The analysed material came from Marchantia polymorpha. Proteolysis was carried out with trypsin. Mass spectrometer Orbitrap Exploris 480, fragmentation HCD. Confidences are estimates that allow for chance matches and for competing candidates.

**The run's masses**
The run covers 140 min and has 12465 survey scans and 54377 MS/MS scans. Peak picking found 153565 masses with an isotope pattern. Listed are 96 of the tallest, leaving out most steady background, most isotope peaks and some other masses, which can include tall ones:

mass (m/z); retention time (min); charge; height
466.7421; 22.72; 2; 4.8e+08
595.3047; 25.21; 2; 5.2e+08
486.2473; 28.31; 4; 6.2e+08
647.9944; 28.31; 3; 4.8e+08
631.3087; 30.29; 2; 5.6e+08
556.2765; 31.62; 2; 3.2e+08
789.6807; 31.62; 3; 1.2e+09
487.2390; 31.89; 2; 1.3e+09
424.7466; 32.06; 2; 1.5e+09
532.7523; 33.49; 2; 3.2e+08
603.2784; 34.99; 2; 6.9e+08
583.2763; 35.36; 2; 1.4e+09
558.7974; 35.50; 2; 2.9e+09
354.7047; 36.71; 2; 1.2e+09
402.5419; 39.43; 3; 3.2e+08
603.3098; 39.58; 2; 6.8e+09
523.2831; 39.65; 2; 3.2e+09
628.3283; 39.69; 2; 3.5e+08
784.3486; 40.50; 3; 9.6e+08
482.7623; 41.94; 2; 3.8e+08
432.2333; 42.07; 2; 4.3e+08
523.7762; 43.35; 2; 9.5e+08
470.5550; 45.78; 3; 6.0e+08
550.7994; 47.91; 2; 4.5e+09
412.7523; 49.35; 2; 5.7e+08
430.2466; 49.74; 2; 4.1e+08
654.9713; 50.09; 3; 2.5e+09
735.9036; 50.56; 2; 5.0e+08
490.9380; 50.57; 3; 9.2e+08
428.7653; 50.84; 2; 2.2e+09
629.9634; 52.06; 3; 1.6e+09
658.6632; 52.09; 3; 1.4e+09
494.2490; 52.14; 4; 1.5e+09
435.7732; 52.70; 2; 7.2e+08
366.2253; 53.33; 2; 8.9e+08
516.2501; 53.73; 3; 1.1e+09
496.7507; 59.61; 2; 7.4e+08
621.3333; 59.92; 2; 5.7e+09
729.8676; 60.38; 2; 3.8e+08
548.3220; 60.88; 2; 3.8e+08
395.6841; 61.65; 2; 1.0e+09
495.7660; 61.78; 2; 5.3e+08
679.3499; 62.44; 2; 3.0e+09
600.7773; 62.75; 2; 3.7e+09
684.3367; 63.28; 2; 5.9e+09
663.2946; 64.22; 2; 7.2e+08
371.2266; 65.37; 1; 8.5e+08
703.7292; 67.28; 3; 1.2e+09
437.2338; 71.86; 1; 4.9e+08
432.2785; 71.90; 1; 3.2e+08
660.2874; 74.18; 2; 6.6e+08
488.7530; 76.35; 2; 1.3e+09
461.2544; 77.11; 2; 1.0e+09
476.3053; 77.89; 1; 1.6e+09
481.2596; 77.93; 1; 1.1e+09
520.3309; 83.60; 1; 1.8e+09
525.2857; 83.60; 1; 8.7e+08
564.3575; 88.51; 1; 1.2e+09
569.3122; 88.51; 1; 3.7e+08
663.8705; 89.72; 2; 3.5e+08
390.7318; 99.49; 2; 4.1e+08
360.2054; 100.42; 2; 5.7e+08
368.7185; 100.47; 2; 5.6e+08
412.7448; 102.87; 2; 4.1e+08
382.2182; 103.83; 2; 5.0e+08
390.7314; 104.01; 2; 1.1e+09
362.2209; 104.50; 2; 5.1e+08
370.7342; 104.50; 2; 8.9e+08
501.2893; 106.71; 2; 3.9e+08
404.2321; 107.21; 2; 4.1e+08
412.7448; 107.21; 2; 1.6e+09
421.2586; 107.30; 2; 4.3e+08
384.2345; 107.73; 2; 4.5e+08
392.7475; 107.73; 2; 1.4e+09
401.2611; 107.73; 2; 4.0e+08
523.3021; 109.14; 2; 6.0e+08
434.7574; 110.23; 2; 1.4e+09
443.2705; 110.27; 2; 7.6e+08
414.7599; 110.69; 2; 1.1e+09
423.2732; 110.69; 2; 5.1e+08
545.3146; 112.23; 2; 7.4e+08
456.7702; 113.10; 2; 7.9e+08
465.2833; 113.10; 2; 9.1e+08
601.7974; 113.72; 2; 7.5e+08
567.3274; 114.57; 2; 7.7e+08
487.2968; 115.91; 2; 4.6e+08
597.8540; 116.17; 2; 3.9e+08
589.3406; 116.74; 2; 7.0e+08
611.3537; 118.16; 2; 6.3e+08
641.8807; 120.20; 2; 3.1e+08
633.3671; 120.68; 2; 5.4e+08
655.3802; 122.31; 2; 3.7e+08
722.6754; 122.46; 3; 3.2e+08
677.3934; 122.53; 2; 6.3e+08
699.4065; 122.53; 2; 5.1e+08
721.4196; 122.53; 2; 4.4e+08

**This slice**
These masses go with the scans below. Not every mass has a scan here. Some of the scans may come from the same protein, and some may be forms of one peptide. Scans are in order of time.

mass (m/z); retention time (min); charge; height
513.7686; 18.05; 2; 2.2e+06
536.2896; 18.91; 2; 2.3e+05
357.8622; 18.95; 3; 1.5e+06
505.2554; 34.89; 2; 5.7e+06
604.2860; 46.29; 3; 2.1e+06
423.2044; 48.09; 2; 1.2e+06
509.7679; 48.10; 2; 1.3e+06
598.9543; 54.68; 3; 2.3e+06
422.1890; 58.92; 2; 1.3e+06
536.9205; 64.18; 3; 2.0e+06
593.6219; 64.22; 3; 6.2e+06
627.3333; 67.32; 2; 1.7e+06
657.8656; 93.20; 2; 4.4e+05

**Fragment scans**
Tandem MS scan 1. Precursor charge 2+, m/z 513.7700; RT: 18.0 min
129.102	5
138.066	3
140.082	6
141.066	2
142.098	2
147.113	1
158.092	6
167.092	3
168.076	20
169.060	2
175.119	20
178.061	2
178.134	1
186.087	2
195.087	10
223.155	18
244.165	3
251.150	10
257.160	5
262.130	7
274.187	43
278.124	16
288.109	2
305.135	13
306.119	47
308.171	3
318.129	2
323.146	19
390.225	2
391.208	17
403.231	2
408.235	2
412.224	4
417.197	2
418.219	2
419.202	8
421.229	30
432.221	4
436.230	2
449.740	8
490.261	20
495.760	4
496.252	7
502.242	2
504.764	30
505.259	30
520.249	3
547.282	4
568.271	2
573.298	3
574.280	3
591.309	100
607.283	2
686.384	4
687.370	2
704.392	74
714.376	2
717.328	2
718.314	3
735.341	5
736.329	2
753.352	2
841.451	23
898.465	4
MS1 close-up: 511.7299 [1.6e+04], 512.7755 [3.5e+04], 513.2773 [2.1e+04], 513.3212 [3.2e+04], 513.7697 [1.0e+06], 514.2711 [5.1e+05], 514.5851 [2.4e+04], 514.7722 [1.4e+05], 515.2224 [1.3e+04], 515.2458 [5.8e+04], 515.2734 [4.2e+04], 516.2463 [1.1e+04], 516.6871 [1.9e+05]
Annotated peaks:
m/z 175.119: y1 +R
m/z 274.187: y2 +V
m/z 403.231: y3 +E
m/z 490.261: y4 +S
m/z 591.309: y5 +T
m/z 704.392: y6 +I
m/z 841.451: y7 +H
m/z 421.229: y7++
m/z 898.465: y8 +G
m/z 449.740: y8++
m/z 186.087: b2 +QG
m/z 323.146: b3 +H
m/z 436.230: b4 +I
m/z 753.352: b7 +TSE
m/z 257.160: y2-NH3
m/z 573.298: y5-H2O
m/z 574.280: y5-NH3
m/z 686.384: y6-H2O
m/z 687.370: y6-NH3
m/z 412.224: y7-H2O++
m/z 168.076: b2-H2O
m/z 169.060: b2-NH3
m/z 305.135: b3-H2O
m/z 306.119: b3-NH3
m/z 418.219: b4-H2O
m/z 419.202: b4-NH3
m/z 520.249: b5-NH3
m/z 607.283: b6-NH3
m/z 735.341: b7-H2O
m/z 736.329: b7-NH3
m/z 158.092: a2
m/z 408.235: a4
m/z 504.764: parent-H2O++
m/z 505.259: parent-NH3++
m/z 167.092: internal-GH-CO
m/z 195.087: internal-GH
m/z 223.155: internal-HI-CO
m/z 251.150: internal-HI
m/z 308.171: internal-GHI
m/z 318.129: internal-TSE
m/z 417.197: internal-TSEV
Top candidate: QGHITSEVR - 99%

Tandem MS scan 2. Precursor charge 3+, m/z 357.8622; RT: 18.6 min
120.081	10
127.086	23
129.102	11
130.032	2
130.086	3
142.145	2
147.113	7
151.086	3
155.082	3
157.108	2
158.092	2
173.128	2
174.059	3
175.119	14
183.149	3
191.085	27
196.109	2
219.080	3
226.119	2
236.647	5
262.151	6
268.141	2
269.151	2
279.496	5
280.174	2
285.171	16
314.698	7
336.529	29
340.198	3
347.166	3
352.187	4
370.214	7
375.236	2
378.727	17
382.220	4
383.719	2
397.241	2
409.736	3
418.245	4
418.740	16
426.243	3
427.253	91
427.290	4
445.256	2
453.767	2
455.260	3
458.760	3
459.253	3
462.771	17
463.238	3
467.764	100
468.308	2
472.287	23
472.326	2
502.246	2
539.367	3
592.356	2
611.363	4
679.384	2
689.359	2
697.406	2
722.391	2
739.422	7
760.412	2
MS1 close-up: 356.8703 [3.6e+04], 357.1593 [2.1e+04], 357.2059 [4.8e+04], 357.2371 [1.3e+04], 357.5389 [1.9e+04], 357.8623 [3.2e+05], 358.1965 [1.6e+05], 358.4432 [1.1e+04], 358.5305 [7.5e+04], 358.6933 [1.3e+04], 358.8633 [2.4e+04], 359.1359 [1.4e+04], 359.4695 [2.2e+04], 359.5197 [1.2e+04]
Annotated peaks:
m/z 175.119: y1 +R
m/z 262.151: y2 +S
m/z 375.236: y3 +L
m/z 472.287: y4 +P
m/z 236.647: y4++
m/z 314.698: y5++ +R
m/z 378.727: y6++ +Q
m/z 427.253: y7++ +P
m/z 285.171: y7+++
m/z 462.771: y8++ +A
m/z 219.080: b2 +M[Oxidation]A
m/z 157.108: y1-H2O
m/z 158.092: y1-NH3
m/z 455.260: y4-NH3
m/z 611.363: y5-NH3
m/z 739.422: y6-NH3
m/z 370.214: y6-NH3++
m/z 418.245: y7-H2O++
m/z 418.740: y7-NH3++
m/z 453.767: y8-H2O++
m/z 155.082: b2-CH4SO
m/z 191.085: a2
m/z 336.529: parent-CH4SO+++
m/z 352.187: parent-NH3+++
m/z 226.119: internal-PQ
m/z 382.220: internal-PQR
m/z 592.356: internal-PQRPL
m/z 679.384: internal-PQRPLS
Top candidate: M[Oxidation]APQRPLSR - 99%

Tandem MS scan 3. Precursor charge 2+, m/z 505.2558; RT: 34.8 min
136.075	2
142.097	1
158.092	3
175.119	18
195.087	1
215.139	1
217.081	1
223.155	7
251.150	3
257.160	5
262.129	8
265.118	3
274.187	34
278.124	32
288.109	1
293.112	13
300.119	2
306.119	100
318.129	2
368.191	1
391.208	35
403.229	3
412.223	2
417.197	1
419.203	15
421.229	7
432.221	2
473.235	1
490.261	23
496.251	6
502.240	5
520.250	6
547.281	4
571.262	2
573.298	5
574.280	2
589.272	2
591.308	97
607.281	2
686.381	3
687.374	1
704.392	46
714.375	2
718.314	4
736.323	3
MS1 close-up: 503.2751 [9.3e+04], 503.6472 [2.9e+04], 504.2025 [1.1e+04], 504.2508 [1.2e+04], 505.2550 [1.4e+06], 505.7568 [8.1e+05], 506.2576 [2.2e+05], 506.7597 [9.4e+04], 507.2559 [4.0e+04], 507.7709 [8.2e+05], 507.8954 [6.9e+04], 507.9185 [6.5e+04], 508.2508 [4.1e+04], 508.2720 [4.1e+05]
Relative to scan 1, this peptide measures about 17.03 Da lighter. The peaks in common include that scan's y1, y2, y3, y4, y5, y6 and y7++. Moved by the same mass: scan 1's b3 to 306.119, b4 to 419.203, b7 to 736.323.
Annotated peaks:
m/z 175.119: y1 +R
m/z 274.187: y2 +V
m/z 403.229: y3 +E
m/z 490.261: y4 +S
m/z 591.308: y5 +T
m/z 704.392: y6 +I
m/z 421.229: y7++ +H
m/z 306.119: b3 +[Gln->pyro-Glu]-QGH
m/z 419.203: b4 +I
m/z 520.250: b5 +T
m/z 607.281: b6 +S
m/z 736.323: b7 +E
m/z 158.092: y1-NH3
m/z 257.160: y2-NH3
m/z 473.235: y4-NH3
m/z 573.298: y5-H2O
m/z 574.280: y5-NH3
m/z 686.381: y6-H2O
m/z 412.223: y7-H2O++
m/z 288.109: b3-H2O
m/z 502.240: b5-H2O
m/z 589.272: b6-H2O
m/z 718.314: b7-H2O
m/z 278.124: a3
m/z 391.208: a4
m/z 496.251: parent-H2O++
m/z 195.087: internal-GH
m/z 215.139: internal-IT
m/z 217.081: internal-SE
m/z 223.155: internal-HI-CO
m/z 251.150: internal-HI
m/z 300.119: internal-TSE-H2O
m/z 318.129: internal-TSE
m/z 417.197: internal-TSEV
Top candidate: [Gln->pyro-Glu]-QGHITSEVR - 99%

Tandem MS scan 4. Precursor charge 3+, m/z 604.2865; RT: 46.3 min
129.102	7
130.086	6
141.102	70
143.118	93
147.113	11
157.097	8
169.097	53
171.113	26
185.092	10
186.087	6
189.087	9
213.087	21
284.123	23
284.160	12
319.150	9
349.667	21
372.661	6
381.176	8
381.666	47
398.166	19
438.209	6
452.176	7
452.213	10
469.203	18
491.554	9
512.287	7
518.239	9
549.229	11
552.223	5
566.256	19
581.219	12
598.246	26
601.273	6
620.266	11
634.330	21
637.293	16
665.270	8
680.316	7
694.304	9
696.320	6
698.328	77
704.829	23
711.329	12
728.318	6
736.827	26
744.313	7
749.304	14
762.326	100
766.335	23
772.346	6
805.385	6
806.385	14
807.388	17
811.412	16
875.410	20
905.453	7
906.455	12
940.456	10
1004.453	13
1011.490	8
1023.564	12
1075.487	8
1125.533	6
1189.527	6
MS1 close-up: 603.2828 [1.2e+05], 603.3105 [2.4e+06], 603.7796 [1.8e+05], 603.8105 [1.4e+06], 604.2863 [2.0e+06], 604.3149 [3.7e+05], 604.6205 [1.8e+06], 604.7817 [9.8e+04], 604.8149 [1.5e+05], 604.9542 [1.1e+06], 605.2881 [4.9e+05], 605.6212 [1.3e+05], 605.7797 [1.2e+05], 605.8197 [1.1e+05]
Annotated peaks:
m/z 147.113: y1 +K
m/z 518.239: y4 +SM[Oxidation]H
m/z 665.270: y5 +M[Oxidation]
m/z 762.326: y6 +P
m/z 381.666: y6++
m/z 875.410: y7 +L
m/z 438.209: y7++
m/z 1004.453: y8 +E
m/z 1075.487: y9 +A
m/z 1189.527: y10 +N
m/z 736.827: y13++ +PDA
m/z 772.346: y14++ +A
m/z 171.113: b2 +AV
m/z 129.102: y1-H2O
m/z 130.086: y1-NH3
m/z 601.273: y5-CH4SO
m/z 698.328: y6-CH4SO
m/z 744.313: y6-H2O
m/z 349.667: y6-CH4SO++
m/z 372.661: y6-H2O++
m/z 811.412: y7-CH4SO
m/z 940.456: y8-CH4SO
m/z 1011.490: y9-CH4SO
m/z 1125.533: y10-CH4SO
m/z 704.829: y13-CH4SO++
m/z 728.318: y13-NH3++
m/z 143.118: a2
m/z 284.123: internal-APD
m/z 381.176: internal-PAPD
m/z 398.166: internal-PDAN
m/z 452.213: internal-PAPDA
m/z 469.203: internal-PDANA
m/z 566.256: internal-PAPDAN
m/z 598.246: internal-PDANAE
Top candidate: AVPAPDANAELPM[Oxidation]SM[Oxidation]HK - 99%

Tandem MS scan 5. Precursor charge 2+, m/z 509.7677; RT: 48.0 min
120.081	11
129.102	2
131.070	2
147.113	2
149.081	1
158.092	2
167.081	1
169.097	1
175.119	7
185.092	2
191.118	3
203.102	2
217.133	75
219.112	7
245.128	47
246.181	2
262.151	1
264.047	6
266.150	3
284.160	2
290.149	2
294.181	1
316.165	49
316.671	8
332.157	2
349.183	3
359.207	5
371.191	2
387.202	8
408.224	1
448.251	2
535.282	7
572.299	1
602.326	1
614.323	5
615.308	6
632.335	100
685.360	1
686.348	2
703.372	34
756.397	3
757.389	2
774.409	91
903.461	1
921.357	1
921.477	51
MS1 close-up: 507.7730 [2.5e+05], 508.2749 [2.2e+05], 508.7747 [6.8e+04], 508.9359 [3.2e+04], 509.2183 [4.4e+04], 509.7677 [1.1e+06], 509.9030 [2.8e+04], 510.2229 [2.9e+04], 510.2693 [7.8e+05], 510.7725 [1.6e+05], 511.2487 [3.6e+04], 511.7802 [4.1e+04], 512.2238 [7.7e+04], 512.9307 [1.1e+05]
Annotated peaks:
m/z 175.119: y1 +R
m/z 262.151: y2 +S
m/z 349.183: y3 +S
m/z 448.251: y4 +V
m/z 535.282: y5 +S
m/z 632.335: y6 +P
m/z 316.671: y6++
m/z 703.372: y7 +A
m/z 774.409: y8 +A
m/z 921.477: y9 +F
m/z 245.128: b2 +PF
m/z 316.165: b3 +A
m/z 387.202: b4 +A
m/z 757.389: b8
m/z 158.092: y1-NH3
m/z 332.157: y3-NH3
m/z 614.323: y6-H2O
m/z 615.308: y6-NH3
m/z 685.360: y7-H2O
m/z 686.348: y7-NH3
m/z 756.397: y8-H2O
m/z 903.461: y9-H2O
m/z 217.133: a2
m/z 359.207: a4
m/z 167.081: internal-PS-H2O
m/z 169.097: internal-AP
m/z 185.092: internal-PS
m/z 191.118: internal-FA-CO
m/z 219.112: internal-FA
m/z 266.150: internal-PSV-H2O
m/z 284.160: internal-PSV
m/z 290.149: internal-FAA
m/z 371.191: internal-PSVS
m/z 120.081: immonium F
Top candidate: PFAAPSVSSR - 99%

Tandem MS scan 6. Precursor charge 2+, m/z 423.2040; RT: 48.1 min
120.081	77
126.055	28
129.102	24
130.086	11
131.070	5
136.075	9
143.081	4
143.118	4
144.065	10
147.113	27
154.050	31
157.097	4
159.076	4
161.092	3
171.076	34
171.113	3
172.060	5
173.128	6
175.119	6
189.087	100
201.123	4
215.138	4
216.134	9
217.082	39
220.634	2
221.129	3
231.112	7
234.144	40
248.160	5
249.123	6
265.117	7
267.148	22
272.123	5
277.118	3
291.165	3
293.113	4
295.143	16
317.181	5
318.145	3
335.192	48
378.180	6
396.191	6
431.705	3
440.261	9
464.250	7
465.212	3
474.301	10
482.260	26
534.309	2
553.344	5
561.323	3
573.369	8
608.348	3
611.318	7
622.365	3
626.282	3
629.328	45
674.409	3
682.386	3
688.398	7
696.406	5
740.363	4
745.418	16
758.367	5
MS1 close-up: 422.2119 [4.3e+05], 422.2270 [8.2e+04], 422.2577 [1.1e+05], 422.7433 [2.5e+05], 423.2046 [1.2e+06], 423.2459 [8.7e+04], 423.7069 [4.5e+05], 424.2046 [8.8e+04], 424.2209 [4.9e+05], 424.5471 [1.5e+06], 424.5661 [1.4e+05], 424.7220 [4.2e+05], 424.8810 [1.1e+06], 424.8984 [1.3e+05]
Annotated peaks:
m/z 147.113: y1 +K
m/z 234.144: y2 +S
m/z 335.192: y3 +T
m/z 482.260: y4 +F
m/z 629.328: y5 +F
m/z 758.367: y6 +E
m/z 217.082: b2 +SE
m/z 129.102: y1-H2O
m/z 130.086: y1-NH3
m/z 216.134: y2-H2O
m/z 317.181: y3-H2O
m/z 464.250: y4-H2O
m/z 611.318: y5-H2O
m/z 740.363: y6-H2O
m/z 189.087: a2
m/z 221.129: internal-FT-CO
m/z 231.112: internal-FT-H2O
m/z 249.123: internal-FT
m/z 267.148: internal-FF-CO
m/z 277.118: internal-EF
m/z 295.143: internal-FF
m/z 378.180: internal-FFT-H2O
m/z 396.191: internal-FFT
m/z 120.081: immonium F
Top candidate: SEFFTSK - 99%

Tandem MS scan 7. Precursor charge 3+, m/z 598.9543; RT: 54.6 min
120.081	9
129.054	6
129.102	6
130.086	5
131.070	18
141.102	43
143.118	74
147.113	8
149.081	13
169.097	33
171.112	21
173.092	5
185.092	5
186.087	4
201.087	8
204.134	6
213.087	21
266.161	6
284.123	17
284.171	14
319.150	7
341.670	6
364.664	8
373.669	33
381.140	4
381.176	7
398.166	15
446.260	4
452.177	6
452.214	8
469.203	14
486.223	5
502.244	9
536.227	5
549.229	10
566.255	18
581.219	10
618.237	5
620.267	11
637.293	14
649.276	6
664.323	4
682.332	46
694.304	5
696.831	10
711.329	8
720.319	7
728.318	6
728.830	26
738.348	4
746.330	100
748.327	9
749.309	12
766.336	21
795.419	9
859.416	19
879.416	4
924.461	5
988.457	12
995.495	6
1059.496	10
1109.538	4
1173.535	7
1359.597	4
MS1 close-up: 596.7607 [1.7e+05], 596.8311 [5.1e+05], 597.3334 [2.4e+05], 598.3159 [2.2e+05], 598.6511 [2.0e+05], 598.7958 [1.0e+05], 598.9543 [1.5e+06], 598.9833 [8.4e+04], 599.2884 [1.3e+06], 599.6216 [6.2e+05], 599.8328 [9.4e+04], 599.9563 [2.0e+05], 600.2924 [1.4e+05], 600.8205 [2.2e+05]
Relative to scan 4, this peptide measures about 16.00 Da lighter. The peaks in common include that scan's b2 and y1. Shifted by that mass, divided by the ion's charge: scan 4's y4 to 502.244, y5 to 649.276, y6 to 746.330, y6++ to 373.669, y7 to 859.416.
Annotated peaks:
m/z 147.113: y1 +K
m/z 284.171: y2 +H
m/z 502.244: y4 +SM
m/z 649.276: y5 +M[Oxidation]
m/z 746.330: y6 +P
m/z 373.669: y6++
m/z 859.416: y7 +L
m/z 988.457: y8 +E
m/z 1059.496: y9 +A
m/z 1173.535: y10 +N
m/z 1359.597: y12 +DA
m/z 728.830: y13++ +P
m/z 171.112: b2 +AV
m/z 129.102: y1-H2O
m/z 130.086: y1-NH3
m/z 266.161: y2-H2O
m/z 682.332: y6-CH4SO
m/z 728.318: y6-H2O
m/z 341.670: y6-CH4SO++
m/z 364.664: y6-H2O++
m/z 795.419: y7-CH4SO
m/z 924.461: y8-CH4SO
m/z 486.223: y8-NH3++
m/z 995.495: y9-CH4SO
m/z 1109.538: y10-CH4SO
m/z 696.831: y13-CH4SO++
m/z 720.319: y13-NH3++
m/z 143.118: a2
m/z 141.102: internal-PA-CO
m/z 169.097: internal-PA
m/z 173.092: internal-AE-CO
m/z 185.092: internal-PD-CO
m/z 186.087: internal-AN
m/z 201.087: internal-AE
m/z 213.087: internal-PD
m/z 284.123: internal-APD
m/z 381.176: internal-PAPD
m/z 398.166: internal-PDAN
m/z 452.214: internal-PAPDA
m/z 469.203: internal-PDANA
m/z 566.255: internal-PAPDAN
Top candidate: AVPAPDANAELPM[Oxidation]SMHK - 90%; alternatively AVPAPDANAELPMSM[Oxidation]HK - 5%
The doubt is over which residue is modified.

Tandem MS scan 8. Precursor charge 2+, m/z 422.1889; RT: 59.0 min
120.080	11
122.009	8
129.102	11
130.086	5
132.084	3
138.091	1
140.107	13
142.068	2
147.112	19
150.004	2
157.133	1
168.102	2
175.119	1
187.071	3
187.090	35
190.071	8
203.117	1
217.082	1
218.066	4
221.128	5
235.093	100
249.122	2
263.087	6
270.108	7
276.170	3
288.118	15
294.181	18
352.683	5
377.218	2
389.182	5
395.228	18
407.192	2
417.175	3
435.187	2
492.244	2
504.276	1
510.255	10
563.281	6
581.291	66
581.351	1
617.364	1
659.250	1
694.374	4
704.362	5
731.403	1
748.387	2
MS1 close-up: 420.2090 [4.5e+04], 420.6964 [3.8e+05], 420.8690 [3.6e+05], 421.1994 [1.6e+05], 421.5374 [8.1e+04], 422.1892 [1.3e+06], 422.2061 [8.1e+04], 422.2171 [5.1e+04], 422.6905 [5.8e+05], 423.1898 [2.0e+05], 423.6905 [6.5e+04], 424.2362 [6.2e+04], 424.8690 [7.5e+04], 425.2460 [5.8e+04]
Annotated peaks:
m/z 147.112: y1 +K
m/z 294.181: y2 +F
m/z 395.228: y3 +T
m/z 510.255: y4 +D
m/z 581.291: y5 +A
m/z 694.374: y6 +I
m/z 263.087: b2 +C[Methylthio]I
m/z 129.102: y1-H2O
m/z 130.086: y1-NH3
m/z 276.170: y2-H2O
m/z 377.218: y3-H2O
m/z 492.244: y4-H2O
m/z 563.281: y5-H2O
m/z 122.009: a1
m/z 235.093: a2
m/z 187.071: internal-AD
m/z 217.082: internal-DT
m/z 221.128: internal-TF-CO
m/z 249.122: internal-TF
m/z 270.108: internal-ADT-H2O
m/z 288.118: internal-ADT
m/z 435.187: internal-ADTF
m/z 120.080: immonium F
Top candidate: C[Methylthio]IADTFK - 99%

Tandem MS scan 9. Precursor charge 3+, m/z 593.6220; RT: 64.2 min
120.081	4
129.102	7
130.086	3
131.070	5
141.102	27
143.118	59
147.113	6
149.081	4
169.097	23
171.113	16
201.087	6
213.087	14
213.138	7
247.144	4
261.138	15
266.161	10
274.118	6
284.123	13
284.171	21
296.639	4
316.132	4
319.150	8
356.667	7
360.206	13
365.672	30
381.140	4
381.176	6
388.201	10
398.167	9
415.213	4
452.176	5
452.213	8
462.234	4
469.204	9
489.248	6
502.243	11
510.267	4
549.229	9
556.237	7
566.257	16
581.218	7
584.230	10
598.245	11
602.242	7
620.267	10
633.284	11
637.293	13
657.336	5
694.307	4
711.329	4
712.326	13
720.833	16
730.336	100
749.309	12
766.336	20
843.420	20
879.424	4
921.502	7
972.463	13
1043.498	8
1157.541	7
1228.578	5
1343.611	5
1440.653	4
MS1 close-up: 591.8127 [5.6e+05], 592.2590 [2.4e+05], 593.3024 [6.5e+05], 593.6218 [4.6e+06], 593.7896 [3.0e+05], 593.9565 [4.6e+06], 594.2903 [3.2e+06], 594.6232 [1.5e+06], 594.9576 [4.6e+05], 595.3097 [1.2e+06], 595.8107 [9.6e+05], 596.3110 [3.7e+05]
Compared with scan 7, the neutral mass is about 16.00 Da lighter. Recurring here: scan 7's b2, y1, y2 and y4. Moved by the same mass, divided by the ion's charge: scan 7's y5 to 633.284, y6 to 730.336, y6++ to 365.672, y7 to 843.420, y8 to 972.463.
Annotated peaks:
m/z 147.113: y1 +K
m/z 284.171: y2 +H
m/z 415.213: y3 +M
m/z 502.243: y4 +S
m/z 633.284: y5 +M
m/z 730.336: y6 +P
m/z 365.672: y6++
m/z 843.420: y7 +L
m/z 972.463: y8 +E
m/z 1043.498: y9 +A
m/z 1157.541: y10 +N
m/z 1228.578: y11 +A
m/z 1343.611: y12 +D
m/z 1440.653: y13 +P
m/z 720.833: y13++
m/z 171.113: b2 +AV
m/z 129.102: y1-H2O
m/z 130.086: y1-NH3
m/z 266.161: y2-H2O
m/z 712.326: y6-H2O
m/z 356.667: y6-H2O++
m/z 143.118: a2
m/z 141.102: internal-PA-CO
m/z 169.097: internal-PA
m/z 201.087: internal-AE
m/z 213.087: internal-PD
m/z 284.123: internal-APD
m/z 316.132: internal-PMS
m/z 381.176: internal-PAPD
m/z 398.167: internal-PDAN
m/z 452.213: internal-PAPDA
m/z 469.204: internal-PDANA
m/z 566.257: internal-PAPDAN
m/z 584.230: internal-PMSMH
m/z 598.245: internal-PDANAE
Top candidate: AVPAPDANAELPMSMHK - 99%

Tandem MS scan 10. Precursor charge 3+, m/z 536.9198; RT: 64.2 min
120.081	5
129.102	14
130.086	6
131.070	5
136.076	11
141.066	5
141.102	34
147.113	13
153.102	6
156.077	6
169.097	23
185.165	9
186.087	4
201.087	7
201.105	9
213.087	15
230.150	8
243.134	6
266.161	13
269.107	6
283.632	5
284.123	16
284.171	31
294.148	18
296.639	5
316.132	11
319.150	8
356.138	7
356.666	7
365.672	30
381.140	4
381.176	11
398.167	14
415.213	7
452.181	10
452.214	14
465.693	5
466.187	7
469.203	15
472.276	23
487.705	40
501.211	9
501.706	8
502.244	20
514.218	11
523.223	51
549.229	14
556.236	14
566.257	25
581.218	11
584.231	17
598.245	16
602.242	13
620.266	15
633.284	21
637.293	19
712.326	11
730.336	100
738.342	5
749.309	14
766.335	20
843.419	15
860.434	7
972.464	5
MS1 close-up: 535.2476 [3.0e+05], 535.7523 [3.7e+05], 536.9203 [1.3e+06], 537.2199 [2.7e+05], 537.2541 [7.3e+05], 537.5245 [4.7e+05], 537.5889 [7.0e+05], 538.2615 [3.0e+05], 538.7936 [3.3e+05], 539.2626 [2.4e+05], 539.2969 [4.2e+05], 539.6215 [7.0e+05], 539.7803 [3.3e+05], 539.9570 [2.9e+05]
Compared with scan 9, this peptide measures about 170.11 Da lighter. Recurring here: that scan's y2, y3, y4, y5, y6, y6++, y7 and y8.
Annotated peaks:
m/z 147.113: y1 +K
m/z 284.171: y2 +H
m/z 415.213: y3 +M
m/z 502.244: y4 +S
m/z 633.284: y5 +M
m/z 730.336: y6 +P
m/z 365.672: y6++
m/z 843.419: y7 +L
m/z 972.464: y8 +E
m/z 169.097: b2 +PA
m/z 381.176: b4 +PD
m/z 452.214: b5 +A
m/z 566.257: b6 +N
m/z 637.293: b7 +A
m/z 766.335: b8 +E
m/z 129.102: y1-H2O
m/z 130.086: y1-NH3
m/z 266.161: y2-H2O
m/z 712.326: y6-H2O
m/z 356.666: y6-H2O++
m/z 549.229: b6-NH3
m/z 620.266: b7-NH3
m/z 749.309: b8-NH3
m/z 141.102: a2
m/z 738.342: a8
m/z 186.087: internal-AN
m/z 201.087: internal-AE
m/z 213.087: internal-PD
m/z 243.134: internal-EL
m/z 269.107: internal-MH
m/z 284.123: internal-APD
m/z 316.132: internal-PMS
m/z 356.138: internal-SMH
m/z 398.167: internal-PDAN
m/z 469.203: internal-PDANA
m/z 584.231: internal-PMSMH
m/z 598.245: internal-PDANAE
Top candidate: PAPDANAELPMSMHK - 99%

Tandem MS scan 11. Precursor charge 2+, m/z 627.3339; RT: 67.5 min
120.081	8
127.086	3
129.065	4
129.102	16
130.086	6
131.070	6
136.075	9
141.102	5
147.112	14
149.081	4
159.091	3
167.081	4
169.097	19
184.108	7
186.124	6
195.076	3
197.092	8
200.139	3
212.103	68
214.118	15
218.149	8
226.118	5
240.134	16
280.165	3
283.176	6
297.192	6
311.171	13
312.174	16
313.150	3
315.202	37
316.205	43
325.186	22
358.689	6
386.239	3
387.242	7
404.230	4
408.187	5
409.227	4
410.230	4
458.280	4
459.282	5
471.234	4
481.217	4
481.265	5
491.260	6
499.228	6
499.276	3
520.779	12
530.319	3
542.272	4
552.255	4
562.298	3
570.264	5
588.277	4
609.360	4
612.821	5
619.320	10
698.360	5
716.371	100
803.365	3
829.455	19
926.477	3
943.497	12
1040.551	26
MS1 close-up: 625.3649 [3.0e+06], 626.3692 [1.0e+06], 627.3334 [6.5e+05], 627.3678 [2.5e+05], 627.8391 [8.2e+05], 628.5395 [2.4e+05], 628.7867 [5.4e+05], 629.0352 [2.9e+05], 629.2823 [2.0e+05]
Annotated peaks:
m/z 147.112: y1 +K
m/z 218.149: y2 +A
m/z 404.230: y3 +W
m/z 491.260: y4 +S
m/z 562.298: y5 +A
m/z 619.320: y6 +G
m/z 716.371: y7 +P
m/z 358.689: y7++
m/z 829.455: y8 +L
m/z 943.497: y9 +N
m/z 1040.551: y10 +P
m/z 520.779: y10++
m/z 214.118: b2 +VN
m/z 311.171: b3 +P
m/z 129.102: y1-H2O
m/z 130.086: y1-NH3
m/z 200.139: y2-H2O
m/z 698.360: y7-H2O
m/z 926.477: y9-NH3
m/z 197.092: b2-NH3
m/z 408.187: b4-NH3
m/z 186.124: a2
m/z 283.176: a3
m/z 129.065: internal-GA
m/z 184.108: internal-NP-CO
m/z 212.103: internal-NP
m/z 226.118: internal-PGA
m/z 313.150: internal-PGAS
m/z 325.186: internal-PNL
m/z 499.228: internal-PGASW
m/z 570.264: internal-PGASWA
m/z 159.091: immonium W
Top candidate: VNPNLPGASWAK - 99%

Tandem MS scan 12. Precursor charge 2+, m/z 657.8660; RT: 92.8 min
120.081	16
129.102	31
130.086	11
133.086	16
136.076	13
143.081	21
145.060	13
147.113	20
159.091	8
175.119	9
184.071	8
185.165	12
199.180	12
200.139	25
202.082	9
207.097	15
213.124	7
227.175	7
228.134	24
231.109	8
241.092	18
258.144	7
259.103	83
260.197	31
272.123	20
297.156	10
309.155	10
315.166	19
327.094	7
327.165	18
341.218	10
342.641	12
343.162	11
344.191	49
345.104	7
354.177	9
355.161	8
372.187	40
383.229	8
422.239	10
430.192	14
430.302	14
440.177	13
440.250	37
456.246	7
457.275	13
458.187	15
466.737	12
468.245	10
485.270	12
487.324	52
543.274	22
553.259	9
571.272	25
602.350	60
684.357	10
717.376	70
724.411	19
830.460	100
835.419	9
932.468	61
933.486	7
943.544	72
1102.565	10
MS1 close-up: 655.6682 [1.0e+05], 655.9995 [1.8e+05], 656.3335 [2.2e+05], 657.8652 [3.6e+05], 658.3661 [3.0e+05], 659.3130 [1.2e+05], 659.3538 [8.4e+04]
Annotated peaks:
m/z 147.113: y1 +K
m/z 260.197: y2 +L
m/z 430.302: y4 +GI
m/z 487.324: y5 +G
m/z 602.350: y6 +N[Deamidated]
m/z 717.376: y7 +D
m/z 830.460: y8 +L
m/z 943.544: y9 +L
m/z 145.060: b2 +GS
m/z 259.103: b3 +N
m/z 372.187: b4 +L
m/z 485.270: b5 +L
m/z 129.102: y1-H2O
m/z 130.086: y1-NH3
m/z 241.092: b3-H2O
m/z 354.177: b4-H2O
m/z 355.161: b4-NH3
m/z 468.245: b5-NH3
m/z 231.109: a3
m/z 344.191: a4
m/z 457.275: a5
m/z 184.071: internal-SN-H2O
m/z 199.180: internal-LL-CO
m/z 200.139: internal-NL-CO
m/z 202.082: internal-SN
m/z 227.175: internal-LL
m/z 228.134: internal-NL
m/z 297.156: internal-SNL-H2O
m/z 315.166: internal-SNL
m/z 341.218: internal-NLL
m/z 343.162: internal-N[Deamidated]GGI
m/z 345.104: internal-DN[Deamidated]GG
Top candidate: GSNLLLDN[Deamidated]GGILK - 99%

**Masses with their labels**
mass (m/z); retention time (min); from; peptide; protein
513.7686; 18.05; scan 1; QGHITSEVR; Protein kinase domain-containing protein (A0AAF6B1J6)
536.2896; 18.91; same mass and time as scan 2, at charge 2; M[Oxidation]APQRPLSR; Protein kinase domain-containing protein (A0AAF6B1J6)
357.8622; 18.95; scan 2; M[Oxidation]APQRPLSR; Protein kinase domain-containing protein (A0AAF6B1J6)
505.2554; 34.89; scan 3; [Gln->pyro-Glu]-QGHITSEVR; Protein kinase domain-containing protein (A0AAF6B1J6)
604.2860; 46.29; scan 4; AVPAPDANAELPM[Oxidation]SM[Oxidation]HK; Protein kinase domain-containing protein (A0AAF6B1J6)
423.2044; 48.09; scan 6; SEFFTSK; Protein kinase domain-containing protein (A0AAF6B1J6)
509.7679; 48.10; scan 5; PFAAPSVSSR; Protein kinase domain-containing protein (A0AAF6B1J6)
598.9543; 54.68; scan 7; AVPAPDANAELPM[Oxidation]SMHK (site uncertain); Protein kinase domain-containing protein (A0AAF6B1J6)
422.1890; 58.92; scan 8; C[Methylthio]IADTFK; Protein kinase domain-containing protein (A0AAF6B1J6)
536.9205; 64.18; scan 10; PAPDANAELPMSMHK; Protein kinase domain-containing protein (A0AAF6B1J6)
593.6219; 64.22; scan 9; AVPAPDANAELPMSMHK; Protein kinase domain-containing protein (A0AAF6B1J6)
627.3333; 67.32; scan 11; VNPNLPGASWAK; Protein kinase domain-containing protein (A0AAF6B1J6)
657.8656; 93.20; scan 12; GSNLLLDN[Deamidated]GGILK; Protein kinase domain-containing protein (A0AAF6B1J6)

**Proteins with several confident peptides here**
- Scans 1, 2, 3, 4, 5, 6, 7, 8, 9, 10, 11 and 12: 9 peptides of Protein kinase domain-containing protein (Mp_3g16650, A0AAF6B1J6). These scans cover residues 264-276, 382-388, 418-424, 479-495, 529-537, 547-556, 563-574 and 583-591 of its 848 residues.